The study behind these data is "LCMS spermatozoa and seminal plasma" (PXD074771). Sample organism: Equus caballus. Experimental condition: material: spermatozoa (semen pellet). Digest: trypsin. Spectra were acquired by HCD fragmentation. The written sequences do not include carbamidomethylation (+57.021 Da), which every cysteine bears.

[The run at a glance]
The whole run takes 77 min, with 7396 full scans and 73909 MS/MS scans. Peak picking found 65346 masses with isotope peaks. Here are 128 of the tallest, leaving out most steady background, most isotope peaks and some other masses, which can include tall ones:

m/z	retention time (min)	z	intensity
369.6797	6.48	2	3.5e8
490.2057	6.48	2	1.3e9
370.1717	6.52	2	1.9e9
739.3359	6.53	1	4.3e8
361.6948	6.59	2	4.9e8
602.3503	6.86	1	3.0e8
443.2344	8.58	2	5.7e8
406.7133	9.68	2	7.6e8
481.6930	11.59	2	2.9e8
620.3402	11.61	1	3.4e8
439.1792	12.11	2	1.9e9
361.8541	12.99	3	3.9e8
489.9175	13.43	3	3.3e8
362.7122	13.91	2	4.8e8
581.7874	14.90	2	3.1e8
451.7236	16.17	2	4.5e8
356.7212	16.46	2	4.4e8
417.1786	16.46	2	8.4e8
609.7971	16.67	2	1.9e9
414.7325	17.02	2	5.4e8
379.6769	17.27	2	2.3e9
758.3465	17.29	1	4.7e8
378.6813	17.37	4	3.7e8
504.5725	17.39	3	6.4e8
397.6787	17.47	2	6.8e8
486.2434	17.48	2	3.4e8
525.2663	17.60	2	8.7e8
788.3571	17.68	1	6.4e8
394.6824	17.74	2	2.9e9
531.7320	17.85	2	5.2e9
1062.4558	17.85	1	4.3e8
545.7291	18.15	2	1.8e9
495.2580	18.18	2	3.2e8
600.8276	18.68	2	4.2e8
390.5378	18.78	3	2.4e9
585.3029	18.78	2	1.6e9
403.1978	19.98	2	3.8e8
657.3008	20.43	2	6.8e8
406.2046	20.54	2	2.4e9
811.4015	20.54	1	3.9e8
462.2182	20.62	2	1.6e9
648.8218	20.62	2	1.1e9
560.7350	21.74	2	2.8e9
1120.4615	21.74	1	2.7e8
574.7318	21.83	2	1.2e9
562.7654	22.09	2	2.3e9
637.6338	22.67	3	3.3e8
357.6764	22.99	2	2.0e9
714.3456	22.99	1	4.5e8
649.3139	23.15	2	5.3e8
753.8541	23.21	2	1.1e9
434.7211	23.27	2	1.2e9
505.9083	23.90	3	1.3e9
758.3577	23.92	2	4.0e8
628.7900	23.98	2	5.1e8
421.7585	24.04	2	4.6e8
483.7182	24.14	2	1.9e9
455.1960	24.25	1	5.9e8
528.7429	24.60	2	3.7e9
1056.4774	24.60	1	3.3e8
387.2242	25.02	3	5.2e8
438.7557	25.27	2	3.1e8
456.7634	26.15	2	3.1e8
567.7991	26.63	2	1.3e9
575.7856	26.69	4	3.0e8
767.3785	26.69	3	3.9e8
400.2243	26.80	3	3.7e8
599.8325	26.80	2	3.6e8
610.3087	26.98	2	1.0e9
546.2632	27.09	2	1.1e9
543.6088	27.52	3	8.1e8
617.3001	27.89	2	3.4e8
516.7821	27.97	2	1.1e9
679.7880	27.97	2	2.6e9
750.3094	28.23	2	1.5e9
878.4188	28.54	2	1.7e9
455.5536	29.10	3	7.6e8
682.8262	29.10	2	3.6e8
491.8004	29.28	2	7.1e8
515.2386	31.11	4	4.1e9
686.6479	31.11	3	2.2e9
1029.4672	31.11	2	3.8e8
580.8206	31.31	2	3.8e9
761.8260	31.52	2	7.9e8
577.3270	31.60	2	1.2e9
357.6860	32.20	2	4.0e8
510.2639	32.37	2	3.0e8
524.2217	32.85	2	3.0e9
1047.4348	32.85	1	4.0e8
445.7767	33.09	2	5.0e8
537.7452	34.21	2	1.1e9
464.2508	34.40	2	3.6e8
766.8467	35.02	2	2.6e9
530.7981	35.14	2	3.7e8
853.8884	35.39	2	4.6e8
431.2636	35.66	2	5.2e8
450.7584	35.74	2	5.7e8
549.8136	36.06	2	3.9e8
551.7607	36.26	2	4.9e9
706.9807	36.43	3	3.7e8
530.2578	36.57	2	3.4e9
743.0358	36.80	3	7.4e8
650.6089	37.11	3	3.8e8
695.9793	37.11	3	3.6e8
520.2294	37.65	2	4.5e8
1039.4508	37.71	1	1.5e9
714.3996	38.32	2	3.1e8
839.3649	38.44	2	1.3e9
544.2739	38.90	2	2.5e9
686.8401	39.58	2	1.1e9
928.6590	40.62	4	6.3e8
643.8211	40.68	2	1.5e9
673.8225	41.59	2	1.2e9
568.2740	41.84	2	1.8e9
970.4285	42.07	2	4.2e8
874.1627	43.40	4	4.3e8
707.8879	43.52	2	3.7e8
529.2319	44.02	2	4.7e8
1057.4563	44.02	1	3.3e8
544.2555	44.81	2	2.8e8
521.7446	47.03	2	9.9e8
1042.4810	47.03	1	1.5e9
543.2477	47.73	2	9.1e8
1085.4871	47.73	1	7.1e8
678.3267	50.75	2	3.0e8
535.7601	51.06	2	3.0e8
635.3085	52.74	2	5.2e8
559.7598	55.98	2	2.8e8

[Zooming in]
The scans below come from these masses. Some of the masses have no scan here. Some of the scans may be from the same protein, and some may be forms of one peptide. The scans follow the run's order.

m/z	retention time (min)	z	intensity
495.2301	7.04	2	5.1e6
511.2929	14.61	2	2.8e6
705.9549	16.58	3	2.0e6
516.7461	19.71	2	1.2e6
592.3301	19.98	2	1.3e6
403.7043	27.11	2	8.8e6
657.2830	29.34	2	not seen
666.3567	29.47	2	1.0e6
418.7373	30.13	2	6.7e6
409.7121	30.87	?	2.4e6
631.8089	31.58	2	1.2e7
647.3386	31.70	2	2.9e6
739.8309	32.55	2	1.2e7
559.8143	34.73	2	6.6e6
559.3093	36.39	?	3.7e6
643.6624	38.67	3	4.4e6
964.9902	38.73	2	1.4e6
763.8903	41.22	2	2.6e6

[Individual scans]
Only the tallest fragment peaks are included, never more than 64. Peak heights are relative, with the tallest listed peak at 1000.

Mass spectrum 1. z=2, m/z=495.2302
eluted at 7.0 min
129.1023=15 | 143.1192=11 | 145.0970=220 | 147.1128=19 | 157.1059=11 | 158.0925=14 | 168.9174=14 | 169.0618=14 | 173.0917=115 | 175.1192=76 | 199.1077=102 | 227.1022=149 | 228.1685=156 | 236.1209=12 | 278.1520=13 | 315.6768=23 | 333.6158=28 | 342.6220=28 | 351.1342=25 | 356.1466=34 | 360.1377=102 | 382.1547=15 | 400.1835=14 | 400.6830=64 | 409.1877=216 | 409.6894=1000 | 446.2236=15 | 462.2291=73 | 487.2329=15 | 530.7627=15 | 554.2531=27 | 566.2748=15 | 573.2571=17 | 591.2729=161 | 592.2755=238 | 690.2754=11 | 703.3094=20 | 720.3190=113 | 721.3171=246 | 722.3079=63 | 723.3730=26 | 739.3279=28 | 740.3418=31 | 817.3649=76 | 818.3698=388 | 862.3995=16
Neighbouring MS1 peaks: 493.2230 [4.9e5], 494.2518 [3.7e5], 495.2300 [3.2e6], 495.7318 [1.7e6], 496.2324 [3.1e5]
Proposed sequence: TAPEEGTER - 99%
Protein: LRRC37A/B like protein 1 C-terminal domain-containing protein (LOC100063851, A0A9L0T5T2)
Fragment assignments:
129.1023=15 [none] | 143.1192=11 [none] | 145.0970=220 [a2] | 147.1128=19 [none] | 157.1059=11 [none] | 158.0925=14 [y1-NH3] | 168.9174=14 [none] | 169.0618=14 [none] | 173.0917=115 [b2] | 175.1192=76 [y1] | 199.1077=102 [none] | 227.1022=149 [none] | 228.1685=156 [none] | 236.1209=12 [none] | 278.1520=13 [none] | 315.6768=23 [none] | 333.6158=28 [none] | 342.6220=28 [none] | 351.1342=25 [none] | 356.1466=34 [internal PEE] | 360.1377=102 [none] | 382.1547=15 [none] | 400.1835=14 [y7-H2O^2+] | 400.6830=64 [none] | 409.1877=216 [y7^2+] | 409.6894=1000 [none] | 446.2236=15 [none] | 462.2291=73 [y4] | 487.2329=15 [none] | 530.7627=15 [none] | 554.2531=27 [none] | 566.2748=15 [none] | 573.2571=17 [y5-H2O] | 591.2729=161 [y5] | 592.2755=238 [none] | 690.2754=11 [none] | 703.3094=20 [none] | 720.3190=113 [y6] | 721.3171=246 [none] | 722.3079=63 [none] | 723.3730=26 [none] | 739.3279=28 [none] | 740.3418=31 [none] | 817.3649=76 [y7] | 818.3698=388 [none] | 862.3995=16 [none]

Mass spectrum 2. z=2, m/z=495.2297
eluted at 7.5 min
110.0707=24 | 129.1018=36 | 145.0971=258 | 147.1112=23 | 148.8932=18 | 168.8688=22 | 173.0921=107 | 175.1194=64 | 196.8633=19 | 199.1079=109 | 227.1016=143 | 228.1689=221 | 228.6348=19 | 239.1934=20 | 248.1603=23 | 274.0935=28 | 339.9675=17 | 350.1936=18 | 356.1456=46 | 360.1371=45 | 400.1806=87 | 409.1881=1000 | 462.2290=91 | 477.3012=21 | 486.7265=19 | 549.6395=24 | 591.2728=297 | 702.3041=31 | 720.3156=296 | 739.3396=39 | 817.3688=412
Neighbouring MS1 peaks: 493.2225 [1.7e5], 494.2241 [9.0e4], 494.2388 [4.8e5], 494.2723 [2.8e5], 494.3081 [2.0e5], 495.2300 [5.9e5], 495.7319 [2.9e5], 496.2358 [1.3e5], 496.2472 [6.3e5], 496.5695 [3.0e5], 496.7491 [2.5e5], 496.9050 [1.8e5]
Same precursor as scan 1. Shared peaks include scan 1's b2, y1, y4, y5, y6, y7 and y7^2+.
Proposed sequence: TAPEEGTER - 99%
Protein: LRRC37A/B like protein 1 C-terminal domain-containing protein (LOC100063851, A0A9L0T5T2)
Fragment assignments:
110.0707=24 [none] | 129.1018=36 [none] | 145.0971=258 [a2] | 147.1112=23 [none] | 148.8932=18 [none] | 168.8688=22 [none] | 173.0921=107 [b2] | 175.1194=64 [y1] | 196.8633=19 [none] | 199.1079=109 [internal PE-CO] | 227.1016=143 [internal PE] | 228.1689=221 [none] | 228.6348=19 [none] | 239.1934=20 [none] | 248.1603=23 [none] | 274.0935=28 [none] | 339.9675=17 [none] | 350.1936=18 [none] | 356.1456=46 [internal PEE] | 360.1371=45 [none] | 400.1806=87 [y7-H2O^2+] | 409.1881=1000 [y7^2+] | 462.2290=91 [y4] | 477.3012=21 [none] | 486.7265=19 [none] | 549.6395=24 [none] | 591.2728=297 [y5] | 702.3041=31 [y6-H2O] | 720.3156=296 [y6] | 739.3396=39 [none] | 817.3688=412 [y7]

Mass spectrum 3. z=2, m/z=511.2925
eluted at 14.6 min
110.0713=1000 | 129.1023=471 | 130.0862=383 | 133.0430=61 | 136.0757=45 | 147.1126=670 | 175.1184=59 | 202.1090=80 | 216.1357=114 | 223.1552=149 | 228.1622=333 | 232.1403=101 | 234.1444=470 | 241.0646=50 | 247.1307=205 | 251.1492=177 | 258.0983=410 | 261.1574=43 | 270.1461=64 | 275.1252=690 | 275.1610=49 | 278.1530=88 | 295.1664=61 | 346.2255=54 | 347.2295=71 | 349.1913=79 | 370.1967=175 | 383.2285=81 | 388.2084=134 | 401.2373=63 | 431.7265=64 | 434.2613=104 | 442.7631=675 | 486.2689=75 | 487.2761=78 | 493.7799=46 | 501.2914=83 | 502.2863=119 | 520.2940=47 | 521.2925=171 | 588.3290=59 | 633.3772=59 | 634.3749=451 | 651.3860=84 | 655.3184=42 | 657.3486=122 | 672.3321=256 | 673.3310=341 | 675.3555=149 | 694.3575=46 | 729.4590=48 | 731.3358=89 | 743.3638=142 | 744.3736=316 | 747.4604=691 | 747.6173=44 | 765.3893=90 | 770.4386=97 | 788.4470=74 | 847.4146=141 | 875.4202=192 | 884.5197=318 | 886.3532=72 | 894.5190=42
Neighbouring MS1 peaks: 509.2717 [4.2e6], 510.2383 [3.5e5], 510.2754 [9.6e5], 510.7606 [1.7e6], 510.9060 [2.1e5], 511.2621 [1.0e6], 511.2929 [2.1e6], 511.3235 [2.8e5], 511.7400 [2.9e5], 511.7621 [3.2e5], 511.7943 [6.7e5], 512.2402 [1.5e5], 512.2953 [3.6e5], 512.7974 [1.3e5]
Proposed sequence: HHILSSLSK - 99%
Protein: Defensin beta 129 (DEFB129, F6ZHP3)
Fragment assignments:
110.0713=1000 [imm(H)] | 129.1023=471 [y1-H2O] | 130.0862=383 [y1-NH3] | 133.0430=61 [none] | 136.0757=45 [none] | 147.1126=670 [y1] | 175.1184=59 [none] | 202.1090=80 [none] | 216.1357=114 [y2-H2O] | 223.1552=149 [none] | 228.1622=333 [none] | 232.1403=101 [none] | 234.1444=470 [y2] | 241.0646=50 [none] | 247.1307=205 [a2] | 251.1492=177 [b4^2+] | 258.0983=410 [none] | 261.1574=43 [none] | 270.1461=64 [none] | 275.1252=690 [b2] | 275.1610=49 [none] | 278.1530=88 [none] | 295.1664=61 [none] | 346.2255=54 [none] | 347.2295=71 [y3] | 349.1913=79 [none] | 370.1967=175 [b3-H2O] | 383.2285=81 [none] | 388.2084=134 [b3] | 401.2373=63 [internal ILSS] | 431.7265=64 [none] | 434.2613=104 [y4] | 442.7631=675 [y8^2+] | 486.2689=75 [none] | 487.2761=78 [none] | 493.7799=46 [none] | 501.2914=83 [b4] | 502.2863=119 [precursor-H2O^2+] | 520.2940=47 [none] | 521.2925=171 [y5] | 588.3290=59 [b5] | 633.3772=59 [none] | 634.3749=451 [y6] | 651.3860=84 [none] | 655.3184=42 [none] | 657.3486=122 [b6-H2O] | 672.3321=256 [none] | 673.3310=341 [none] | 675.3555=149 [b6] | 694.3575=46 [none] | 729.4590=48 [none] | 731.3358=89 [none] | 743.3638=142 [none] | 744.3736=316 [none] | 747.4604=691 [y7] | 747.6173=44 [none] | 765.3893=90 [none] | 770.4386=97 [none] | 788.4470=74 [b7] | 847.4146=141 [none] | 875.4202=192 [none] | 884.5197=318 [y8] | 886.3532=72 [none] | 894.5190=42 [none]

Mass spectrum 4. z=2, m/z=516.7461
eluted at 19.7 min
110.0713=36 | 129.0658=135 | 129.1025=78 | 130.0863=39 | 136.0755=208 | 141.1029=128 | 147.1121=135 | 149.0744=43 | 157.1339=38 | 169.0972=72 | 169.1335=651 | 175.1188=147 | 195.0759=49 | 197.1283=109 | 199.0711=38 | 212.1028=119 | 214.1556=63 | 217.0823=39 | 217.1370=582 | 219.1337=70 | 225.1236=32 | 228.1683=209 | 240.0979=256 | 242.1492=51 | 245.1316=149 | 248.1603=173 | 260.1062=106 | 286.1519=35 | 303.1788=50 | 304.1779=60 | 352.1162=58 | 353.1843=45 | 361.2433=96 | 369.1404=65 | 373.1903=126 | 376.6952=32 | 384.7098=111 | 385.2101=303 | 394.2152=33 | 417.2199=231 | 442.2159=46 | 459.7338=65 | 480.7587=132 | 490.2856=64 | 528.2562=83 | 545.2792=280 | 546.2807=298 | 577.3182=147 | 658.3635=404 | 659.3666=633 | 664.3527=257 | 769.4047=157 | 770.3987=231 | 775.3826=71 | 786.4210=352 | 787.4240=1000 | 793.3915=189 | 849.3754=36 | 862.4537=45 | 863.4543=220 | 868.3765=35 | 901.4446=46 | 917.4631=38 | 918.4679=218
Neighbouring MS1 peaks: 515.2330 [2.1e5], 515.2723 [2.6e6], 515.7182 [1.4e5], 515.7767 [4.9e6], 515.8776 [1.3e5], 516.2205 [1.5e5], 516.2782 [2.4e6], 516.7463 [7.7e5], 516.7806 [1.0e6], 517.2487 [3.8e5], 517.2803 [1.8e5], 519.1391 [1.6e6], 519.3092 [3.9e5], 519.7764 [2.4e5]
Proposed sequence: [-17.0265]-QQESSELTK - 99%
Protein: LRRC37A/B like protein 1 C-terminal domain-containing protein (LOC100063851, A0A9L0T5T2)
Fragment assignments:
110.0713=36 [none] | 129.0658=135 [none] | 129.1025=78 [y1-H2O] | 130.0863=39 [y1-NH3] | 136.0755=208 [none] | 141.1029=128 [none] | 147.1121=135 [y1] | 149.0744=43 [none] | 157.1339=38 [none] | 169.0972=72 [none] | 169.1335=651 [none] | 175.1188=147 [none] | 195.0759=49 [none] | 197.1283=109 [none] | 199.0711=38 [none] | 212.1028=119 [a2] | 214.1556=63 [none] | 217.0823=39 [none] | 217.1370=582 [none] | 219.1337=70 [none] | 225.1236=32 [none] | 228.1683=209 [none] | 240.0979=256 [b2] | 242.1492=51 [none] | 245.1316=149 [none] | 248.1603=173 [y2] | 260.1062=106 [none] | 286.1519=35 [none] | 303.1788=50 [none] | 304.1779=60 [none] | 352.1162=58 [b3-NH3] | 353.1843=45 [none] | 361.2433=96 [y3] | 369.1404=65 [b3] | 373.1903=126 [none] | 376.6952=32 [none] | 384.7098=111 [none] | 385.2101=303 [none] | 394.2152=33 [none] | 417.2199=231 [none] | 442.2159=46 [none] | 459.7338=65 [none] | 480.7587=132 [none] | 490.2856=64 [y4] | 528.2562=83 [none] | 545.2792=280 [none] | 546.2807=298 [none] | 577.3182=147 [y5] | 658.3635=404 [none] | 659.3666=633 [none] | 664.3527=257 [y6] | 769.4047=157 [none] | 770.3987=231 [none] | 775.3826=71 [y7-H2O] | 786.4210=352 [none] | 787.4240=1000 [none] | 793.3915=189 [y7] | 849.3754=36 [none] | 862.4537=45 [none] | 863.4543=220 [none] | 868.3765=35 [none] | 901.4446=46 [none] | 917.4631=38 [none] | 918.4679=218 [none]

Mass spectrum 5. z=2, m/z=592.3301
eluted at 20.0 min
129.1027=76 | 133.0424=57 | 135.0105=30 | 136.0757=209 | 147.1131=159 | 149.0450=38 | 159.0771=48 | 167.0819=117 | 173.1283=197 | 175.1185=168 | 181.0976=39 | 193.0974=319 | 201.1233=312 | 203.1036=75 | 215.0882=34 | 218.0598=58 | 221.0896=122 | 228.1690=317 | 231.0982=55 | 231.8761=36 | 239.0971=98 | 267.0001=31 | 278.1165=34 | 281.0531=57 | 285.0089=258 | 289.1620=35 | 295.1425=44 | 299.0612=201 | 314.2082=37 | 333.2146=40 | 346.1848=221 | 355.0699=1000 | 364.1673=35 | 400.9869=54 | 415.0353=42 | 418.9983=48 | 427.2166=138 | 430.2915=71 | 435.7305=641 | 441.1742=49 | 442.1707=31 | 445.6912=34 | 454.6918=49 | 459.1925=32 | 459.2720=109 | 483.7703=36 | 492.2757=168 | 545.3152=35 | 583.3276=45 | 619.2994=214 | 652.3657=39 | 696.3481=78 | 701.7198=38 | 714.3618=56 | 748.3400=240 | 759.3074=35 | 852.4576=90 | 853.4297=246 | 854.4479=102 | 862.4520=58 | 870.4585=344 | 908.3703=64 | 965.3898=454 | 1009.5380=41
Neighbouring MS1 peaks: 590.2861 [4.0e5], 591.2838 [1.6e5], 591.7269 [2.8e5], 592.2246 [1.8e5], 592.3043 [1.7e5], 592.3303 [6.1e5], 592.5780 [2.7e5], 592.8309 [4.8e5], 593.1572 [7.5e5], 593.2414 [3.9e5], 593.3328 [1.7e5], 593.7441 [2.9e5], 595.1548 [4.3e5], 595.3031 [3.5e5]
Proposed sequence: SLIPNNDVRR - 95%
Protein: LRRC37A/B like protein 1 C-terminal domain-containing protein (LOC100063851, A0A9L0T5T2)
Fragment assignments:
129.1027=76 [none] | 133.0424=57 [none] | 135.0105=30 [none] | 136.0757=209 [none] | 147.1131=159 [none] | 149.0450=38 [none] | 159.0771=48 [none] | 167.0819=117 [none] | 173.1283=197 [a2] | 175.1185=168 [y1] | 181.0976=39 [none] | 193.0974=319 [none] | 201.1233=312 [b2] | 203.1036=75 [none] | 215.0882=34 [none] | 218.0598=58 [none] | 221.0896=122 [none] | 228.1690=317 [none] | 231.0982=55 [none] | 231.8761=36 [none] | 239.0971=98 [none] | 267.0001=31 [none] | 278.1165=34 [none] | 281.0531=57 [none] | 285.0089=258 [none] | 289.1620=35 [none] | 295.1425=44 [none] | 299.0612=201 [none] | 314.2082=37 [b3] | 333.2146=40 [none] | 346.1848=221 [none] | 355.0699=1000 [none] | 364.1673=35 [none] | 400.9869=54 [none] | 415.0353=42 [none] | 418.9983=48 [none] | 427.2166=138 [y7-NH3^2+] | 430.2915=71 [y3] | 435.7305=641 [y7^2+] | 441.1742=49 [internal PNND] | 442.1707=31 [none] | 445.6912=34 [none] | 454.6918=49 [none] | 459.1925=32 [none] | 459.2720=109 [none] | 483.7703=36 [none] | 492.2757=168 [y8^2+] | 545.3152=35 [y4] | 583.3276=45 [precursor-H2O^2+] | 619.2994=214 [none] | 652.3657=39 [none] | 696.3481=78 [none] | 701.7198=38 [none] | 714.3618=56 [none] | 748.3400=240 [none] | 759.3074=35 [none] | 852.4576=90 [y7-H2O] | 853.4297=246 [b8] | 854.4479=102 [none] | 862.4520=58 [none] | 870.4585=344 [y7] | 908.3703=64 [none] | 965.3898=454 [none] | 1009.5380=41 [b9]
Looks chimeric with: GYGCECLGGGR (2+), giving y3 289.16, y4 346.18, y6 619.30, y7 748.34, y8 908.37, y9 965.39

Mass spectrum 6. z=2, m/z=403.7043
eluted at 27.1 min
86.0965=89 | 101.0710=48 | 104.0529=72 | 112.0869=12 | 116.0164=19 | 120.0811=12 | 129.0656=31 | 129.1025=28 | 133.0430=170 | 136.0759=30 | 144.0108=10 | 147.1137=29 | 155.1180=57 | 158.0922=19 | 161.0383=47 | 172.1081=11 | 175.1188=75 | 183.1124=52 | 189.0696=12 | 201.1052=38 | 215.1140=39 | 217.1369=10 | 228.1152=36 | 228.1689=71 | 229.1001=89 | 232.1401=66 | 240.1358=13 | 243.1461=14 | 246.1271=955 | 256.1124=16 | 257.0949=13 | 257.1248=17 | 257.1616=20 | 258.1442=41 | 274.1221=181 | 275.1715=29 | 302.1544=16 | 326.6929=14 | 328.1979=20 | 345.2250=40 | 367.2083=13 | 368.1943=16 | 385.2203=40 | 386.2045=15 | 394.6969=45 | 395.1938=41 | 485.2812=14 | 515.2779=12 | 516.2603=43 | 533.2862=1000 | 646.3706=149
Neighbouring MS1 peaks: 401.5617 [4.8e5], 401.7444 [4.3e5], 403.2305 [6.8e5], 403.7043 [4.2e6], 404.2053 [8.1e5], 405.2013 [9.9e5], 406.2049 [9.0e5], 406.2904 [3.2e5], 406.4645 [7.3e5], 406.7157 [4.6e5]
Proposed sequence: CLMGLGR - 99%
Protein: Defensin beta 129 (DEFB129, F6ZHP3)
Fragment assignments:
86.0965=89 [imm(L/I)] | 101.0710=48 [none] | 104.0529=72 [imm(M)] | 112.0869=12 [imm(R-NH3)] | 116.0164=19 [none] | 120.0811=12 [none] | 129.0656=31 [none] | 129.1025=28 [none] | 133.0430=170 [a1] | 136.0759=30 [none] | 144.0108=10 [none] | 147.1137=29 [none] | 155.1180=57 [none] | 158.0922=19 [y1-NH3] | 161.0383=47 [none] | 172.1081=11 [none] | 175.1188=75 [y1] | 183.1124=52 [none] | 189.0696=12 [internal MG] | 201.1052=38 [none] | 215.1140=39 [y2-NH3] | 217.1369=10 [none] | 228.1152=36 [none] | 228.1689=71 [none] | 229.1001=89 [none] | 232.1401=66 [y2] | 240.1358=13 [none] | 243.1461=14 [none] | 246.1271=955 [a2] | 256.1124=16 [b2-H2O] | 257.0949=13 [none] | 257.1248=17 [none] | 257.1616=20 [none] | 258.1442=41 [none] | 274.1221=181 [b2] | 275.1715=29 [none] | 302.1544=16 [internal LMG] | 326.6929=14 [none] | 328.1979=20 [y3-NH3] | 345.2250=40 [y3] | 367.2083=13 [none] | 368.1943=16 [none] | 385.2203=40 [y4-NH3] | 386.2045=15 [none] | 394.6969=45 [precursor-H2O^2+] | 395.1938=41 [precursor-NH3^2+] | 485.2812=14 [none] | 515.2779=12 [none] | 516.2603=43 [y5-NH3] | 533.2862=1000 [y5] | 646.3706=149 [y6]

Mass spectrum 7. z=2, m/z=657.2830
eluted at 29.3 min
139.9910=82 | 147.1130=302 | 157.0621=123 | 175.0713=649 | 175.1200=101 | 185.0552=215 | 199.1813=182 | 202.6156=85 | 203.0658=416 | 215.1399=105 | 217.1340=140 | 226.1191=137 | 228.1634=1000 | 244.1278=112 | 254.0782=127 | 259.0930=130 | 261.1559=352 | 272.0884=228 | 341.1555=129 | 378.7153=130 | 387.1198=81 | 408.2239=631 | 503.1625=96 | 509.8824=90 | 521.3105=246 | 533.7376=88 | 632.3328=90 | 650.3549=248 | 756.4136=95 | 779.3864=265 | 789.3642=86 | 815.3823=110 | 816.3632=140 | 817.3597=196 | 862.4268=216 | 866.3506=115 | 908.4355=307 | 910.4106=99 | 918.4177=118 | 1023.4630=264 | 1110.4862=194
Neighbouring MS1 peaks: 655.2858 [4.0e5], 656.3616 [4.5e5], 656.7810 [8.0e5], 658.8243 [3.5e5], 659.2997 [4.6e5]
Proposed sequence: DSSDEEEIFNK as its M+1 isotope - 99%
Protein: LRRC37A/B like protein 1 C-terminal domain-containing protein (LOC100063851, A0A9L0T5T2)
Fragment assignments:
139.9910=82 [none] | 147.1130=302 [y1] | 157.0621=123 [none] | 175.0713=649 [a2] | 175.1200=101 [none] | 185.0552=215 [b2-H2O] | 199.1813=182 [none] | 202.6156=85 [none] | 203.0658=416 [b2] | 215.1399=105 [none] | 217.1340=140 [none] | 226.1191=137 [none] | 228.1634=1000 [none] | 244.1278=112 [y2-NH3] | 254.0782=127 [none] | 259.0930=130 [internal EE] | 261.1559=352 [y2] | 272.0884=228 [b3-H2O] | 341.1555=129 [none] | 378.7153=130 [none] | 387.1198=81 [b4-H2O] | 408.2239=631 [y3] | 503.1625=96 [internal DEEE] | 509.8824=90 [none] | 521.3105=246 [y4] | 533.7376=88 [none] | 632.3328=90 [y5-H2O] | 650.3549=248 [y5] | 756.4136=95 [none] | 779.3864=265 [y6] | 789.3642=86 [none] | 815.3823=110 [none] | 816.3632=140 [none] | 817.3597=196 [none] | 862.4268=216 [none] | 866.3506=115 [none] | 908.4355=307 [y7] | 910.4106=99 [none] | 918.4177=118 [none] | 1023.4630=264 [y8] | 1110.4862=194 [y9]

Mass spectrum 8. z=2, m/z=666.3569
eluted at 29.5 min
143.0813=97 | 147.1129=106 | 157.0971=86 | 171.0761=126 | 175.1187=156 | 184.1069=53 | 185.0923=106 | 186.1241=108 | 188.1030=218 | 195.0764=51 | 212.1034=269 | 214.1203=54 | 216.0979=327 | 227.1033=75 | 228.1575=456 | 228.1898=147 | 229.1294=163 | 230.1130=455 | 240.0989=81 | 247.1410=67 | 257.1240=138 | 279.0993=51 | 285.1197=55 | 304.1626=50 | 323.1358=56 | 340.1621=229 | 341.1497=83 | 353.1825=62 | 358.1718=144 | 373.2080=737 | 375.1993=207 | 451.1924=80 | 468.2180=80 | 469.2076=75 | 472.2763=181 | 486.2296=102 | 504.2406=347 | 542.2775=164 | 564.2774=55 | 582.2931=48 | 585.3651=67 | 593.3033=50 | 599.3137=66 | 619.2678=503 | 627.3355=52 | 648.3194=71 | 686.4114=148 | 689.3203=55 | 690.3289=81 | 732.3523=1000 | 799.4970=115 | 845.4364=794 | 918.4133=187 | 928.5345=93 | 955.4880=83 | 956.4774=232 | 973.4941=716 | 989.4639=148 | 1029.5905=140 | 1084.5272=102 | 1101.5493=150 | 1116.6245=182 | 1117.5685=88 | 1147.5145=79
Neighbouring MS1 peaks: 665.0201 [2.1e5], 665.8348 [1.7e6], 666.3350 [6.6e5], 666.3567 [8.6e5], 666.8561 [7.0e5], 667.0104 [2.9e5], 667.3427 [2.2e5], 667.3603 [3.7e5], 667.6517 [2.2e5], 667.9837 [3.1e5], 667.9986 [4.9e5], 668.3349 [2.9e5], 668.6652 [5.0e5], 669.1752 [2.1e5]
Proposed sequence: NTSTELTIVPEK - 99%
Protein: LRRC37A/B like protein 1 C-terminal domain-containing protein (LOC100063851, A0A9L0T5T2)
Fragment assignments:
143.0813=97 [none] | 147.1129=106 [y1] | 157.0971=86 [none] | 171.0761=126 [none] | 175.1187=156 [none] | 184.1069=53 [none] | 185.0923=106 [none] | 186.1241=108 [none] | 188.1030=218 [a2] | 195.0764=51 [none] | 212.1034=269 [none] | 214.1203=54 [none] | 216.0979=327 [b2] | 227.1033=75 [none] | 228.1575=456 [none] | 228.1898=147 [none] | 229.1294=163 [none] | 230.1130=455 [none] | 240.0989=81 [none] | 247.1410=67 [none] | 257.1240=138 [none] | 279.0993=51 [none] | 285.1197=55 [b3-H2O] | 304.1626=50 [none] | 323.1358=56 [none] | 340.1621=229 [none] | 341.1497=83 [none] | 353.1825=62 [none] | 358.1718=144 [none] | 373.2080=737 [y3] | 375.1993=207 [none] | 451.1924=80 [none] | 468.2180=80 [none] | 469.2076=75 [none] | 472.2763=181 [y4] | 486.2296=102 [none] | 504.2406=347 [none] | 542.2775=164 [none] | 564.2774=55 [none] | 582.2931=48 [none] | 585.3651=67 [y5] | 593.3033=50 [none] | 599.3137=66 [none] | 619.2678=503 [none] | 627.3355=52 [none] | 648.3194=71 [none] | 686.4114=148 [y6] | 689.3203=55 [none] | 690.3289=81 [none] | 732.3523=1000 [none] | 799.4970=115 [y7] | 845.4364=794 [none] | 918.4133=187 [none] | 928.5345=93 [y8] | 955.4880=83 [none] | 956.4774=232 [none] | 973.4941=716 [none] | 989.4639=148 [none] | 1029.5905=140 [y9] | 1084.5272=102 [none] | 1101.5493=150 [none] | 1116.6245=182 [y10] | 1117.5685=88 [none] | 1147.5145=79 [none]
Looks chimeric with: GATQQILDEAER (2+), giving y1 175.12, b3 230.11, y2 304.16, b4 358.17, y3 375.20, b5 486.23, y4 504.24, b6 599.31, y5 619.27, y6 732.35, y7 845.44, b9 956.48, y8 973.49, y9 1101.55

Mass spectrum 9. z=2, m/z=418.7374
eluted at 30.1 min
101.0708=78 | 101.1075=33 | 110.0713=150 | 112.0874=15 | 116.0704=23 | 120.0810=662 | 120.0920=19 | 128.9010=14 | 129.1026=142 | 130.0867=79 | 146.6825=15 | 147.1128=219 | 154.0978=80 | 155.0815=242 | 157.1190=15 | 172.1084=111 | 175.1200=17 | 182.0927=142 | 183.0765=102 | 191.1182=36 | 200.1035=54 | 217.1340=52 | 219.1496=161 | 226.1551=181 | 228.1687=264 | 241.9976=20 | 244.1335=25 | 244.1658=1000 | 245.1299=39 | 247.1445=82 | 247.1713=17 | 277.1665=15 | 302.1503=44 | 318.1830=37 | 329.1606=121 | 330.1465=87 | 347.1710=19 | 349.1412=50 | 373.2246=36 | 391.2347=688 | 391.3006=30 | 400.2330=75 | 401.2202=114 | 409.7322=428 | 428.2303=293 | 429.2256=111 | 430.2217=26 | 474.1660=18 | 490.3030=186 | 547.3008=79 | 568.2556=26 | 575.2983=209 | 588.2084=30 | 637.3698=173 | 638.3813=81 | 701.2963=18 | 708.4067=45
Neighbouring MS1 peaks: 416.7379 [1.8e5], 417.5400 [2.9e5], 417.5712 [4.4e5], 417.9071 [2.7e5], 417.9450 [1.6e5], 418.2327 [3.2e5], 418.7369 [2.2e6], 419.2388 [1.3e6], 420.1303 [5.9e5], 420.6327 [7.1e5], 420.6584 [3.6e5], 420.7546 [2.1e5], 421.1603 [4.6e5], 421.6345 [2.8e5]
Proposed sequence: QAFVFPK - 99%
Protein: Pentraxin family member (CRP, F6PZG1)
Fragment assignments:
101.0708=78 [a1] | 101.1075=33 [imm(K)] | 110.0713=150 [none] | 112.0874=15 [none] | 116.0704=23 [none] | 120.0810=662 [imm(F)] | 120.0920=19 [none] | 128.9010=14 [none] | 129.1026=142 [y1-H2O] | 130.0867=79 [y1-NH3] | 146.6825=15 [none] | 147.1128=219 [y1] | 154.0978=80 [none] | 155.0815=242 [none] | 157.1190=15 [none] | 172.1084=111 [a2] | 175.1200=17 [none] | 182.0927=142 [b2-H2O] | 183.0765=102 [b2-NH3] | 191.1182=36 [none] | 200.1035=54 [b2] | 217.1340=52 [internal FP-CO] | 219.1496=161 [internal FV-CO] | 226.1551=181 [y2-H2O] | 228.1687=264 [none] | 241.9976=20 [none] | 244.1335=25 [none] | 244.1658=1000 [y2] | 245.1299=39 [internal FP] | 247.1445=82 [internal FV] | 247.1713=17 [none] | 277.1665=15 [none] | 302.1503=44 [none] | 318.1830=37 [internal AFV] | 329.1606=121 [b3-H2O] | 330.1465=87 [b3-NH3] | 347.1710=19 [b3] | 349.1412=50 [none] | 373.2246=36 [y3-H2O] | 391.2347=688 [y3] | 391.3006=30 [none] | 400.2330=75 [none] | 401.2202=114 [none] | 409.7322=428 [precursor-H2O^2+] | 428.2303=293 [b4-H2O] | 429.2256=111 [none] | 430.2217=26 [none] | 474.1660=18 [none] | 490.3030=186 [y4] | 547.3008=79 [none] | 568.2556=26 [none] | 575.2983=209 [b5-H2O] | 588.2084=30 [none] | 637.3698=173 [y5] | 638.3813=81 [none] | 701.2963=18 [none] | 708.4067=45 [y6]

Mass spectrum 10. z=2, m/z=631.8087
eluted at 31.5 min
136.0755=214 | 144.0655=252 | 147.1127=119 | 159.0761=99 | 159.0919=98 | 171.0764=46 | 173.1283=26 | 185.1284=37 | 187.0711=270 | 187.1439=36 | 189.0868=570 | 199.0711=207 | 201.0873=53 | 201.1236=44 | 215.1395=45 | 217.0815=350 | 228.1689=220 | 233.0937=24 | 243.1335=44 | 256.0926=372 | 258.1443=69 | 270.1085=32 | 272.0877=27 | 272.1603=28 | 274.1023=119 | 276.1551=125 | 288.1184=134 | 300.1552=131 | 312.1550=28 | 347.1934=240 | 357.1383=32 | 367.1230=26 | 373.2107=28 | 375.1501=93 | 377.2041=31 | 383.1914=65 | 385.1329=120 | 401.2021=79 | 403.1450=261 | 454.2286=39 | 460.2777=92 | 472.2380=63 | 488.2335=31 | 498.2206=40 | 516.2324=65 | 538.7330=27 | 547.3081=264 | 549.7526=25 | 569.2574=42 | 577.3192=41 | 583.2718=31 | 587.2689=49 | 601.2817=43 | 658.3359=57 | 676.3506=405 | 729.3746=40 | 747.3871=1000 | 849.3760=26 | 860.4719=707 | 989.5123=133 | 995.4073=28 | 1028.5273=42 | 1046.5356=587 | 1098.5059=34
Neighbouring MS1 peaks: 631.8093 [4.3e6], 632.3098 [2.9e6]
Proposed sequence: DTGELAESLAEK - 99%
Protein: LRRC37A/B like protein 1 C-terminal domain-containing protein (LOC100063851, A0A9L0T5T2)
Fragment assignments:
136.0755=214 [none] | 144.0655=252 [none] | 147.1127=119 [y1] | 159.0761=99 [internal TG] | 159.0919=98 [none] | 171.0764=46 [none] | 173.1283=26 [internal SL-CO] | 185.1284=37 [internal LA] | 187.0711=270 [internal GE] | 187.1439=36 [none] | 189.0868=570 [a2] | 199.0711=207 [b2-H2O] | 201.0873=53 [internal AE] | 201.1236=44 [internal SL] | 215.1395=45 [internal EL-CO] | 217.0815=350 [b2] | 228.1689=220 [none] | 233.0937=24 [none] | 243.1335=44 [internal EL] | 256.0926=372 [b3-H2O] | 258.1443=69 [y2-H2O] | 270.1085=32 [internal TGE-H2O] | 272.0877=27 [none] | 272.1603=28 [internal SLA] | 274.1023=119 [b3] | 276.1551=125 [y2] | 288.1184=134 [internal TGE] | 300.1552=131 [internal GEL] | 312.1550=28 [none] | 347.1934=240 [y3] | 357.1383=32 [none] | 367.1230=26 [none] | 373.2107=28 [none] | 375.1501=93 [a4] | 377.2041=31 [none] | 383.1914=65 [none] | 385.1329=120 [b4-H2O] | 401.2021=79 [internal TGEL] | 403.1450=261 [b4] | 454.2286=39 [none] | 460.2777=92 [y4] | 472.2380=63 [none] | 488.2335=31 [a5] | 498.2206=40 [b5-H2O] | 516.2324=65 [b5] | 538.7330=27 [none] | 547.3081=264 [y5] | 549.7526=25 [none] | 569.2574=42 [b6-H2O] | 577.3192=41 [none] | 583.2718=31 [none] | 587.2689=49 [b6] | 601.2817=43 [none] | 658.3359=57 [y6-H2O] | 676.3506=405 [y6] | 729.3746=40 [y7-H2O] | 747.3871=1000 [y7] | 849.3760=26 [none] | 860.4719=707 [y8] | 989.5123=133 [y9] | 995.4073=28 [none] | 1028.5273=42 [y10-H2O] | 1046.5356=587 [y10] | 1098.5059=34 [none]

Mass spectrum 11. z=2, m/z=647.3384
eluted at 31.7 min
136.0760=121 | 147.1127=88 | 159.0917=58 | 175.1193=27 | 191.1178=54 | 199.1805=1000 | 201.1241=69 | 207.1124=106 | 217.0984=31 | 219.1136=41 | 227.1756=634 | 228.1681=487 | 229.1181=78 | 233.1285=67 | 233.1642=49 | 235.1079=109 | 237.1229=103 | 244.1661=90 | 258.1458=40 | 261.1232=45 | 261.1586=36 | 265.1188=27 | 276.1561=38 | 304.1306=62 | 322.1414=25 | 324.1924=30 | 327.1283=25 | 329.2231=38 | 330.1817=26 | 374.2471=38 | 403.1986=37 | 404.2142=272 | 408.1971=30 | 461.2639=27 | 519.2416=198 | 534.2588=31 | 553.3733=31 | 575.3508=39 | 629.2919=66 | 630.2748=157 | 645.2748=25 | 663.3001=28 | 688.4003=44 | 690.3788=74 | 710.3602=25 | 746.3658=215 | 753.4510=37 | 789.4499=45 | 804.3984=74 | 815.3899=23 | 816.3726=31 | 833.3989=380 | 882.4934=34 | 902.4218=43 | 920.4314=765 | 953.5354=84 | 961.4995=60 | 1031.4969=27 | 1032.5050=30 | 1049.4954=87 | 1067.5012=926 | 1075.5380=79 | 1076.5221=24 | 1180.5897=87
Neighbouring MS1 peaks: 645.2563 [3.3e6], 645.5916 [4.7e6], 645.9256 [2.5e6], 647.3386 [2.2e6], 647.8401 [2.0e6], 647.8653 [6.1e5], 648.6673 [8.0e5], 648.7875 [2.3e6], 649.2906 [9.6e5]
Proposed sequence: LLFSSVQDGAEK - 99%
Protein: LRRC37A/B like protein 1 C-terminal domain-containing protein (LOC100063851, A0A9L0T5T2)
Fragment assignments:
136.0760=121 [none] | 147.1127=88 [y1] | 159.0917=58 [none] | 175.1193=27 [none] | 191.1178=54 [none] | 199.1805=1000 [a2] | 201.1241=69 [none] | 207.1124=106 [internal FS-CO] | 217.0984=31 [internal FS-H2O] | 219.1136=41 [none] | 227.1756=634 [b2] | 228.1681=487 [none] | 229.1181=78 [none] | 233.1285=67 [none] | 233.1642=49 [internal LF-CO] | 235.1079=109 [internal FS] | 237.1229=103 [none] | 244.1661=90 [none] | 258.1458=40 [y2-H2O] | 261.1232=45 [none] | 261.1586=36 [internal LF] | 265.1188=27 [none] | 276.1561=38 [y2] | 304.1306=62 [internal FSS-H2O] | 322.1414=25 [internal FSS] | 324.1924=30 [none] | 327.1283=25 [none] | 329.2231=38 [none] | 330.1817=26 [none] | 374.2471=38 [b3] | 403.1986=37 [none] | 404.2142=272 [y4] | 408.1971=30 [y8-H2O^2+] | 461.2639=27 [none] | 519.2416=198 [y5] | 534.2588=31 [y10^2+] | 553.3733=31 [none] | 575.3508=39 [none] | 629.2919=66 [y6-H2O] | 630.2748=157 [y6-NH3] | 645.2748=25 [none] | 663.3001=28 [none] | 688.4003=44 [none] | 690.3788=74 [none] | 710.3602=25 [none] | 746.3658=215 [y7] | 753.4510=37 [none] | 789.4499=45 [none] | 804.3984=74 [none] | 815.3899=23 [y8-H2O] | 816.3726=31 [y8-NH3] | 833.3989=380 [y8] | 882.4934=34 [none] | 902.4218=43 [y9-H2O] | 920.4314=765 [y9] | 953.5354=84 [none] | 961.4995=60 [none] | 1031.4969=27 [none] | 1032.5050=30 [none] | 1049.4954=87 [y10-H2O] | 1067.5012=926 [y10] | 1075.5380=79 [none] | 1076.5221=24 [none] | 1180.5897=87 [y11]

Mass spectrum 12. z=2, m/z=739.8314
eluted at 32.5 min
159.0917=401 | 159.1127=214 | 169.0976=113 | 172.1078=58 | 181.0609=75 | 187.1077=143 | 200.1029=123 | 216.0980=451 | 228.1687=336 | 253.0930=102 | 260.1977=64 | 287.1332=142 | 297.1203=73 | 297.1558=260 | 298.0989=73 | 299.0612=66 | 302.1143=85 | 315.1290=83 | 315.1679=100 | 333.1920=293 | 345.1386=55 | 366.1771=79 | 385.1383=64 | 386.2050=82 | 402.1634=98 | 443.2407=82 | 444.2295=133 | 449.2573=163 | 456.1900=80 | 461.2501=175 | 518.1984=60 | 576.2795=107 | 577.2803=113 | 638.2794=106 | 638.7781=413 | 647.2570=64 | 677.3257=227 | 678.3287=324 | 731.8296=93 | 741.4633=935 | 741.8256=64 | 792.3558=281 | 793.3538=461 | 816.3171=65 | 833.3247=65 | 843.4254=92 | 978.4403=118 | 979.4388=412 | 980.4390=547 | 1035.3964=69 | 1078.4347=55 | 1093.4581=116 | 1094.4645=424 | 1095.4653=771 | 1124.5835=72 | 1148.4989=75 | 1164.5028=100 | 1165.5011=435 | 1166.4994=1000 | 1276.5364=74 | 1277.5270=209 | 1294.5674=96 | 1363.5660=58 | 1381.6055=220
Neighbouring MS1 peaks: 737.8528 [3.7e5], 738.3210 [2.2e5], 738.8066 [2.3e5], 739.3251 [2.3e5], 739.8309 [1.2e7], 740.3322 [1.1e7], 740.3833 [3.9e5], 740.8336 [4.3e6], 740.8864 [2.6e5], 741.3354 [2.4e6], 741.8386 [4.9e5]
Proposed sequence: VSQADWDTDQWK - 99%
Protein: LRRC37A/B like protein 1 C-terminal domain-containing protein (LOC100063851, A0A9L0T5T2)
Fragment assignments:
159.0917=401 [imm(W)] | 159.1127=214 [a2] | 169.0976=113 [b2-H2O] | 172.1078=58 [none] | 181.0609=75 [none] | 187.1077=143 [b2] | 200.1029=123 [none] | 216.0980=451 [none] | 228.1687=336 [none] | 253.0930=102 [none] | 260.1977=64 [none] | 287.1332=142 [none] | 297.1203=73 [none] | 297.1558=260 [b3-H2O] | 298.0989=73 [none] | 299.0612=66 [none] | 302.1143=85 [none] | 315.1290=83 [internal QAD] | 315.1679=100 [b3] | 333.1920=293 [y2] | 345.1386=55 [internal TDQ] | 366.1771=79 [none] | 385.1383=64 [none] | 386.2050=82 [b4] | 402.1634=98 [internal SQAD] | 443.2407=82 [y3-H2O] | 444.2295=133 [y3-NH3] | 449.2573=163 [none] | 456.1900=80 [none] | 461.2501=175 [y3] | 518.1984=60 [none] | 576.2795=107 [y4] | 577.2803=113 [none] | 638.2794=106 [y10-NH3^2+] | 638.7781=413 [none] | 647.2570=64 [none] | 677.3257=227 [y5] | 678.3287=324 [none] | 731.8296=93 [none] | 741.4633=935 [none] | 741.8256=64 [none] | 792.3558=281 [y6] | 793.3538=461 [none] | 816.3171=65 [none] | 833.3247=65 [none] | 843.4254=92 [none] | 978.4403=118 [y7] | 979.4388=412 [none] | 980.4390=547 [none] | 1035.3964=69 [none] | 1078.4347=55 [none] | 1093.4581=116 [y8] | 1094.4645=424 [none] | 1095.4653=771 [none] | 1124.5835=72 [none] | 1148.4989=75 [none] | 1164.5028=100 [y9] | 1165.5011=435 [none] | 1166.4994=1000 [none] | 1276.5364=74 [none] | 1277.5270=209 [none] | 1294.5674=96 [none] | 1363.5660=58 [none] | 1381.6055=220 [none]

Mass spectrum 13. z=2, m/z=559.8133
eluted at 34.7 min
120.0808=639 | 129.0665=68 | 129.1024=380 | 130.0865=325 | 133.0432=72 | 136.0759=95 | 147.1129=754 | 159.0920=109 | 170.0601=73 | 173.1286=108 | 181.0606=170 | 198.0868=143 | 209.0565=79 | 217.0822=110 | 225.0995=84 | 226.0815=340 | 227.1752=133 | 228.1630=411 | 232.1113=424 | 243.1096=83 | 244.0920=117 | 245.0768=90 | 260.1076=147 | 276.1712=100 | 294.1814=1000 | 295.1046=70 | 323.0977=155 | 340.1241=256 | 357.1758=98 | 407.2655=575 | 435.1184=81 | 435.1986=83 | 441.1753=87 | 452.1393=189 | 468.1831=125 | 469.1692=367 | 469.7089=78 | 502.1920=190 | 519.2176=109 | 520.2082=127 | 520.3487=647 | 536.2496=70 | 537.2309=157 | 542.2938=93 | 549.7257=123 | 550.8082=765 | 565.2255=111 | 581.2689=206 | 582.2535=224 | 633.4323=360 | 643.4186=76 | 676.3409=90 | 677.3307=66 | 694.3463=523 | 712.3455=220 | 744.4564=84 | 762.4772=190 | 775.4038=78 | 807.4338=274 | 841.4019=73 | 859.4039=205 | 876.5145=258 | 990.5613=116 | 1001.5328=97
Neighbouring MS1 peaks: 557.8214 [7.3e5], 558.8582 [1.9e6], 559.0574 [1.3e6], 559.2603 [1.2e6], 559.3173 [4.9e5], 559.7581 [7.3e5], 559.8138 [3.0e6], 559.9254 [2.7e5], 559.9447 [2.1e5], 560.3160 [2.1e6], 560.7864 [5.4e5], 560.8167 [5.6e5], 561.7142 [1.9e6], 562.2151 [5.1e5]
Proposed sequence: QNNEILLFK - 99%
Protein: Pentraxin family member (CRP, F6PZG1)
Fragment assignments:
120.0808=639 [imm(F)] | 129.0665=68 [none] | 129.1024=380 [y1-H2O] | 130.0865=325 [y1-NH3] | 133.0432=72 [none] | 136.0759=95 [none] | 147.1129=754 [y1] | 159.0920=109 [none] | 170.0601=73 [none] | 173.1286=108 [none] | 181.0606=170 [none] | 198.0868=143 [none] | 209.0565=79 [none] | 217.0822=110 [none] | 225.0995=84 [b2-H2O] | 226.0815=340 [b2-NH3] | 227.1752=133 [internal IL] | 228.1630=411 [none] | 232.1113=424 [none] | 243.1096=83 [b2] | 244.0920=117 [internal NE] | 245.0768=90 [none] | 260.1076=147 [none] | 276.1712=100 [y2-H2O] | 294.1814=1000 [y2] | 295.1046=70 [none] | 323.0977=155 [none] | 340.1241=256 [b3-NH3] | 357.1758=98 [internal NEI] | 407.2655=575 [y3] | 435.1184=81 [none] | 435.1986=83 [none] | 441.1753=87 [none] | 452.1393=189 [none] | 468.1831=125 [b4-H2O] | 469.1692=367 [b4-NH3] | 469.7089=78 [none] | 502.1920=190 [none] | 519.2176=109 [none] | 520.2082=127 [none] | 520.3487=647 [y4] | 536.2496=70 [none] | 537.2309=157 [none] | 542.2938=93 [none] | 549.7257=123 [none] | 550.8082=765 [precursor-H2O^2+] | 565.2255=111 [none] | 581.2689=206 [b5-H2O] | 582.2535=224 [b5-NH3] | 633.4323=360 [y5] | 643.4186=76 [none] | 676.3409=90 [none] | 677.3307=66 [none] | 694.3463=523 [b6-H2O] | 712.3455=220 [none] | 744.4564=84 [none] | 762.4772=190 [y6] | 775.4038=78 [none] | 807.4338=274 [b7-H2O] | 841.4019=73 [none] | 859.4039=205 [none] | 876.5145=258 [y7] | 990.5613=116 [y8] | 1001.5328=97 [none]

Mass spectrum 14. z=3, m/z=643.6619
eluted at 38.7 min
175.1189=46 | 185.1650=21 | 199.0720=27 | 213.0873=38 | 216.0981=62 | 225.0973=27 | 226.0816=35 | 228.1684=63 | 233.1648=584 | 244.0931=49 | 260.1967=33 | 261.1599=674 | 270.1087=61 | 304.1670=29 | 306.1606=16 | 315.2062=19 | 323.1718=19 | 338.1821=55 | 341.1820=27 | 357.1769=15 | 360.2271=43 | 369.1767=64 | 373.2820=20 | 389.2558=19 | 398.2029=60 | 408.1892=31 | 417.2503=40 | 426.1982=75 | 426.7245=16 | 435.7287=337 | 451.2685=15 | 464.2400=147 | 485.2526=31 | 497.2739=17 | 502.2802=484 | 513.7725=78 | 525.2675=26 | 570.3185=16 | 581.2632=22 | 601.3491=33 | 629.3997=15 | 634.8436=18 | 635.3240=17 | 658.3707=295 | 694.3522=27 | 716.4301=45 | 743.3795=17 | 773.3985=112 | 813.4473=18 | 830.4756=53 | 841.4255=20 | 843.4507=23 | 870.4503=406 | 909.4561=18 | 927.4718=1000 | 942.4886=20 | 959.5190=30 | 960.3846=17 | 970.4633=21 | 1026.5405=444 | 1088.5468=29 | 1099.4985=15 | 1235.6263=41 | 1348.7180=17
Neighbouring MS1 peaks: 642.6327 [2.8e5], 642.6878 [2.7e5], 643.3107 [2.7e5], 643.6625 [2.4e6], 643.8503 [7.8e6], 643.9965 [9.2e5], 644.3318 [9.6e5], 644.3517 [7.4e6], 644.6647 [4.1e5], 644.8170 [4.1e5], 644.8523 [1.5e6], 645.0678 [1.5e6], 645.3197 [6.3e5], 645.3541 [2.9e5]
Proposed sequence: NELSHIFEENSQQLLK - 90%
Protein: Defensin beta 129 (DEFB129, F6ZHP3)
Fragment assignments:
175.1189=46 [none] | 185.1650=21 [none] | 199.0720=27 [none] | 213.0873=38 [none] | 216.0981=62 [a2] | 225.0973=27 [none] | 226.0816=35 [b2-H2O] | 228.1684=63 [none] | 233.1648=584 [none] | 244.0931=49 [b2] | 260.1967=33 [y2] | 261.1599=674 [none] | 270.1087=61 [none] | 304.1670=29 [none] | 306.1606=16 [none] | 315.2062=19 [y5^2+] | 323.1718=19 [none] | 338.1821=55 [none] | 341.1820=27 [none] | 357.1769=15 [b3] | 360.2271=43 [none] | 369.1767=64 [none] | 373.2820=20 [y3] | 389.2558=19 [none] | 398.2029=60 [none] | 408.1892=31 [none] | 417.2503=40 [none] | 426.1982=75 [b4-H2O] | 426.7245=16 [none] | 435.7287=337 [none] | 451.2685=15 [none] | 464.2400=147 [none] | 485.2526=31 [none] | 497.2739=17 [none] | 502.2802=484 [none] | 513.7725=78 [none] | 525.2675=26 [none] | 570.3185=16 [none] | 581.2632=22 [b5] | 601.3491=33 [none] | 629.3997=15 [y5] | 634.8436=18 [none] | 635.3240=17 [none] | 658.3707=295 [none] | 694.3522=27 [b6] | 716.4301=45 [y6] | 743.3795=17 [y12^2+] | 773.3985=112 [none] | 813.4473=18 [y7-NH3] | 830.4756=53 [y7] | 841.4255=20 [b7] | 843.4507=23 [y14^2+] | 870.4503=406 [none] | 909.4561=18 [none] | 927.4718=1000 [none] | 942.4886=20 [y8-NH3] | 959.5190=30 [y8] | 960.3846=17 [none] | 970.4633=21 [b8] | 1026.5405=444 [none] | 1088.5468=29 [y9] | 1099.4985=15 [b9] | 1235.6263=41 [y10] | 1348.7180=17 [y11]
Looks chimeric with: FLVGPDGVPVMR (2+), giving y1 175.12, b2 261.16, y2 306.16, b3 360.23, b4 417.25, y4 502.28, y5 601.35, y6 658.37, y7 773.40, y8 870.45, y9 927.47, y10 1026.54

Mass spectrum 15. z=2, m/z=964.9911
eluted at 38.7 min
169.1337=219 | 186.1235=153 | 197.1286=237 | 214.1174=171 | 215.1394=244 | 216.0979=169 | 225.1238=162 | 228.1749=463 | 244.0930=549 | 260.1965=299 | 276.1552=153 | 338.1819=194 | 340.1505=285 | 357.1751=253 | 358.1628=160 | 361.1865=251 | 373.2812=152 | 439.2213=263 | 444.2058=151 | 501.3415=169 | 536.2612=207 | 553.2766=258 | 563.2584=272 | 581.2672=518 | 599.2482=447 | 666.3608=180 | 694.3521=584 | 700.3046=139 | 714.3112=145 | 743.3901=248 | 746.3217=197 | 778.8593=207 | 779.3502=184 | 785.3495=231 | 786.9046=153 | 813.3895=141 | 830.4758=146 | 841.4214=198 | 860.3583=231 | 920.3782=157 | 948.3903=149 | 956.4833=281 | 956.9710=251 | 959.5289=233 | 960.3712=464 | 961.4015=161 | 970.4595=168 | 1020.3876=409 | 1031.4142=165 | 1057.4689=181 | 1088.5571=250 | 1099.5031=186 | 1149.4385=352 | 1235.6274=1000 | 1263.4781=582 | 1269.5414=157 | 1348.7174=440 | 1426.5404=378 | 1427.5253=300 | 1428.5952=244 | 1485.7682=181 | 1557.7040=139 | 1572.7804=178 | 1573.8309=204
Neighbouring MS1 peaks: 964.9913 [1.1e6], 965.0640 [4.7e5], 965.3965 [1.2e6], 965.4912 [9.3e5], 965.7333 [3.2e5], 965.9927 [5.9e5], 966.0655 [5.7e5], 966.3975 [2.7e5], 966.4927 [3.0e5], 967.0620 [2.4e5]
Same neutral mass as scan 14, at another charge and at about the same time. Shared peaks include scan 14's b9, y2, y3, y7, y9, y10, y11 and y12^2+.
Proposed sequence: NELSHIFEENSQQLLK - 99%
Protein: Defensin beta 129 (DEFB129, F6ZHP3)
Fragment assignments:
169.1337=219 [none] | 186.1235=153 [none] | 197.1286=237 [none] | 214.1174=171 [none] | 215.1394=244 [none] | 216.0979=169 [a2] | 225.1238=162 [none] | 228.1749=463 [none] | 244.0930=549 [b2] | 260.1965=299 [y2] | 276.1552=153 [none] | 338.1819=194 [internal LSH] | 340.1505=285 [b3-NH3] | 357.1751=253 [b3] | 358.1628=160 [none] | 361.1865=251 [none] | 373.2812=152 [y3] | 439.2213=263 [none] | 444.2058=151 [b4] | 501.3415=169 [y4] | 536.2612=207 [none] | 553.2766=258 [a5] | 563.2584=272 [b5-H2O] | 581.2672=518 [b5] | 599.2482=447 [none] | 666.3608=180 [a6] | 694.3521=584 [b6] | 700.3046=139 [none] | 714.3112=145 [none] | 743.3901=248 [y12^2+] | 746.3217=197 [none] | 778.8593=207 [b13^2+] | 779.3502=184 [none] | 785.3495=231 [none] | 786.9046=153 [y13^2+] | 813.3895=141 [none] | 830.4758=146 [y7] | 841.4214=198 [b7] | 860.3583=231 [none] | 920.3782=157 [none] | 948.3903=149 [none] | 956.4833=281 [precursor-NH3^2+] | 956.9710=251 [none] | 959.5289=233 [none] | 960.3712=464 [none] | 961.4015=161 [none] | 970.4595=168 [b8] | 1020.3876=409 [none] | 1031.4142=165 [none] | 1057.4689=181 [none] | 1088.5571=250 [y9] | 1099.5031=186 [b9] | 1149.4385=352 [none] | 1235.6274=1000 [y10] | 1263.4781=582 [none] | 1269.5414=157 [none] | 1348.7174=440 [y11] | 1426.5404=378 [none] | 1427.5253=300 [none] | 1428.5952=244 [none] | 1485.7682=181 [y12] | 1557.7040=139 [none] | 1572.7804=178 [none] | 1573.8309=204 [none]

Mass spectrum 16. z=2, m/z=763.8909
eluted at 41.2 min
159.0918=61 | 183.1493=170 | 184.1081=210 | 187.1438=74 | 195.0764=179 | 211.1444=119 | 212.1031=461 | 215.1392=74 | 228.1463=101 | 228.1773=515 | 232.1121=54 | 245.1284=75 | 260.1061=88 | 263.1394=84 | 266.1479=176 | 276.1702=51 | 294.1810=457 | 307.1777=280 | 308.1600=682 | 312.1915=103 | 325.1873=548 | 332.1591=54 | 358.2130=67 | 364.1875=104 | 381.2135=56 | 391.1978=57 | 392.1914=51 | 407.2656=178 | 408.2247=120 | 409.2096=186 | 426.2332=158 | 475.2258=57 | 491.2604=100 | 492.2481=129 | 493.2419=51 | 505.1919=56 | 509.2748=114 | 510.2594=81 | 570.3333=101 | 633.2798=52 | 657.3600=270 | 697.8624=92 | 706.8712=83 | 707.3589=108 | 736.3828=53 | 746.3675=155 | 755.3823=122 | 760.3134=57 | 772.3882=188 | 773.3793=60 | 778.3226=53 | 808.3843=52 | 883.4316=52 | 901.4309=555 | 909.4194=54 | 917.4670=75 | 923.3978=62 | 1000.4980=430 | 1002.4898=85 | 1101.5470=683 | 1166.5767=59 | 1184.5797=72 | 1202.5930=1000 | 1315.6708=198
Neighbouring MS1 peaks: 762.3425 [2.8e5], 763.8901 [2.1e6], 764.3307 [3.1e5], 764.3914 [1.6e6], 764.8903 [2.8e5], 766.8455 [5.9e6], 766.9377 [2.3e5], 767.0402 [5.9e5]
Proposed sequence: NPLTTVEDSYLFK - 99%
Protein: LRRC37A/B like protein 1 C-terminal domain-containing protein (LOC100063851, A0A9L0T5T2)
Fragment assignments:
159.0918=61 [none] | 183.1493=170 [internal PL-CO] | 184.1081=210 [a2] | 187.1438=74 [internal LT-CO] | 195.0764=179 [b2-NH3] | 211.1444=119 [internal PL] | 212.1031=461 [b2] | 215.1392=74 [internal LT] | 228.1463=101 [none] | 228.1773=515 [none] | 232.1121=54 [none] | 245.1284=75 [none] | 260.1061=88 [none] | 263.1394=84 [none] | 266.1479=176 [none] | 276.1702=51 [y2-H2O] | 294.1810=457 [y2] | 307.1777=280 [b3-H2O] | 308.1600=682 [b3-NH3] | 312.1915=103 [internal PLT] | 325.1873=548 [b3] | 332.1591=54 [none] | 358.2130=67 [none] | 364.1875=104 [internal SYL] | 381.2135=56 [none] | 391.1978=57 [none] | 392.1914=51 [none] | 407.2656=178 [y3] | 408.2247=120 [b4-H2O] | 409.2096=186 [b4-NH3] | 426.2332=158 [b4] | 475.2258=57 [none] | 491.2604=100 [none] | 492.2481=129 [none] | 493.2419=51 [none] | 505.1919=56 [none] | 509.2748=114 [b5-H2O] | 510.2594=81 [b5-NH3] | 570.3333=101 [y4] | 633.2798=52 [none] | 657.3600=270 [y5] | 697.8624=92 [y12-H2O^2+] | 706.8712=83 [y12^2+] | 707.3589=108 [none] | 736.3828=53 [none] | 746.3675=155 [none] | 755.3823=122 [none] | 760.3134=57 [none] | 772.3882=188 [y6] | 773.3793=60 [none] | 778.3226=53 [none] | 808.3843=52 [none] | 883.4316=52 [none] | 901.4309=555 [y7] | 909.4194=54 [none] | 917.4670=75 [none] | 923.3978=62 [none] | 1000.4980=430 [y8] | 1002.4898=85 [none] | 1101.5470=683 [y9] | 1166.5767=59 [none] | 1184.5797=72 [y10-H2O] | 1202.5930=1000 [y10] | 1315.6708=198 [y11]

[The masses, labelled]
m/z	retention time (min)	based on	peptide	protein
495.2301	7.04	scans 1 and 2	TAPEEGTER	LRRC37A/B like protein 1 C-terminal domain-containing protein (A0A9L0T5T2)
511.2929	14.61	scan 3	HHILSSLSK	DEFB129
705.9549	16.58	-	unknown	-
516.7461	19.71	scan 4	[-17.0265]-QQESSELTK	LRRC37A/B like protein 1 C-terminal domain-containing protein (A0A9L0T5T2)
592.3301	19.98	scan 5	SLIPNNDVRR	LRRC37A/B like protein 1 C-terminal domain-containing protein (A0A9L0T5T2)
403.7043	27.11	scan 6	CLMGLGR	DEFB129
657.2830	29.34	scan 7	DSSDEEEIFNK as its M+1 isotope	LRRC37A/B like protein 1 C-terminal domain-containing protein (A0A9L0T5T2)
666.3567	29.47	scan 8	NTSTELTIVPEK	LRRC37A/B like protein 1 C-terminal domain-containing protein (A0A9L0T5T2)
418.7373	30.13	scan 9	QAFVFPK	CRP
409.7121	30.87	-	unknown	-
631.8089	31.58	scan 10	DTGELAESLAEK	LRRC37A/B like protein 1 C-terminal domain-containing protein (A0A9L0T5T2)
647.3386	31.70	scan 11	LLFSSVQDGAEK	LRRC37A/B like protein 1 C-terminal domain-containing protein (A0A9L0T5T2)
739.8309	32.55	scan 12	VSQADWDTDQWK	LRRC37A/B like protein 1 C-terminal domain-containing protein (A0A9L0T5T2)
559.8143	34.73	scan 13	QNNEILLFK	CRP
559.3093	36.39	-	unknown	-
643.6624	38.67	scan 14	NELSHIFEENSQQLLK	DEFB129
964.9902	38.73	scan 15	NELSHIFEENSQQLLK	DEFB129
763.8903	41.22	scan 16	NPLTTVEDSYLFK	LRRC37A/B like protein 1 C-terminal domain-containing protein (A0A9L0T5T2)

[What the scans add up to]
- Scans 1, 2, 4, 5, 7, 8, 10, 11, 12 and 16: 9 peptides of LRRC37A/B like protein 1 C-terminal domain-containing protein (LOC100063851, A0A9L0T5T2). These scans cover residues 1226-1238, 1332-1343, 1398-1409, 1826-1835, 1879-1890, 1907-1915, 1953-1961 and 2016-2038 of its 2060 residues.
- Scans 3, 6, 14 and 15: 3 peptides of Defensin beta 129 (DEFB129, F6ZHP3). These scans cover residues 27-33, 69-84 and 97-105 of its 176 residues.
- Scans 9 and 13: 2 peptides of Pentraxin family member (CRP, F6PZG1). These scans cover residues 26-32 and 76-84 of its 223 residues.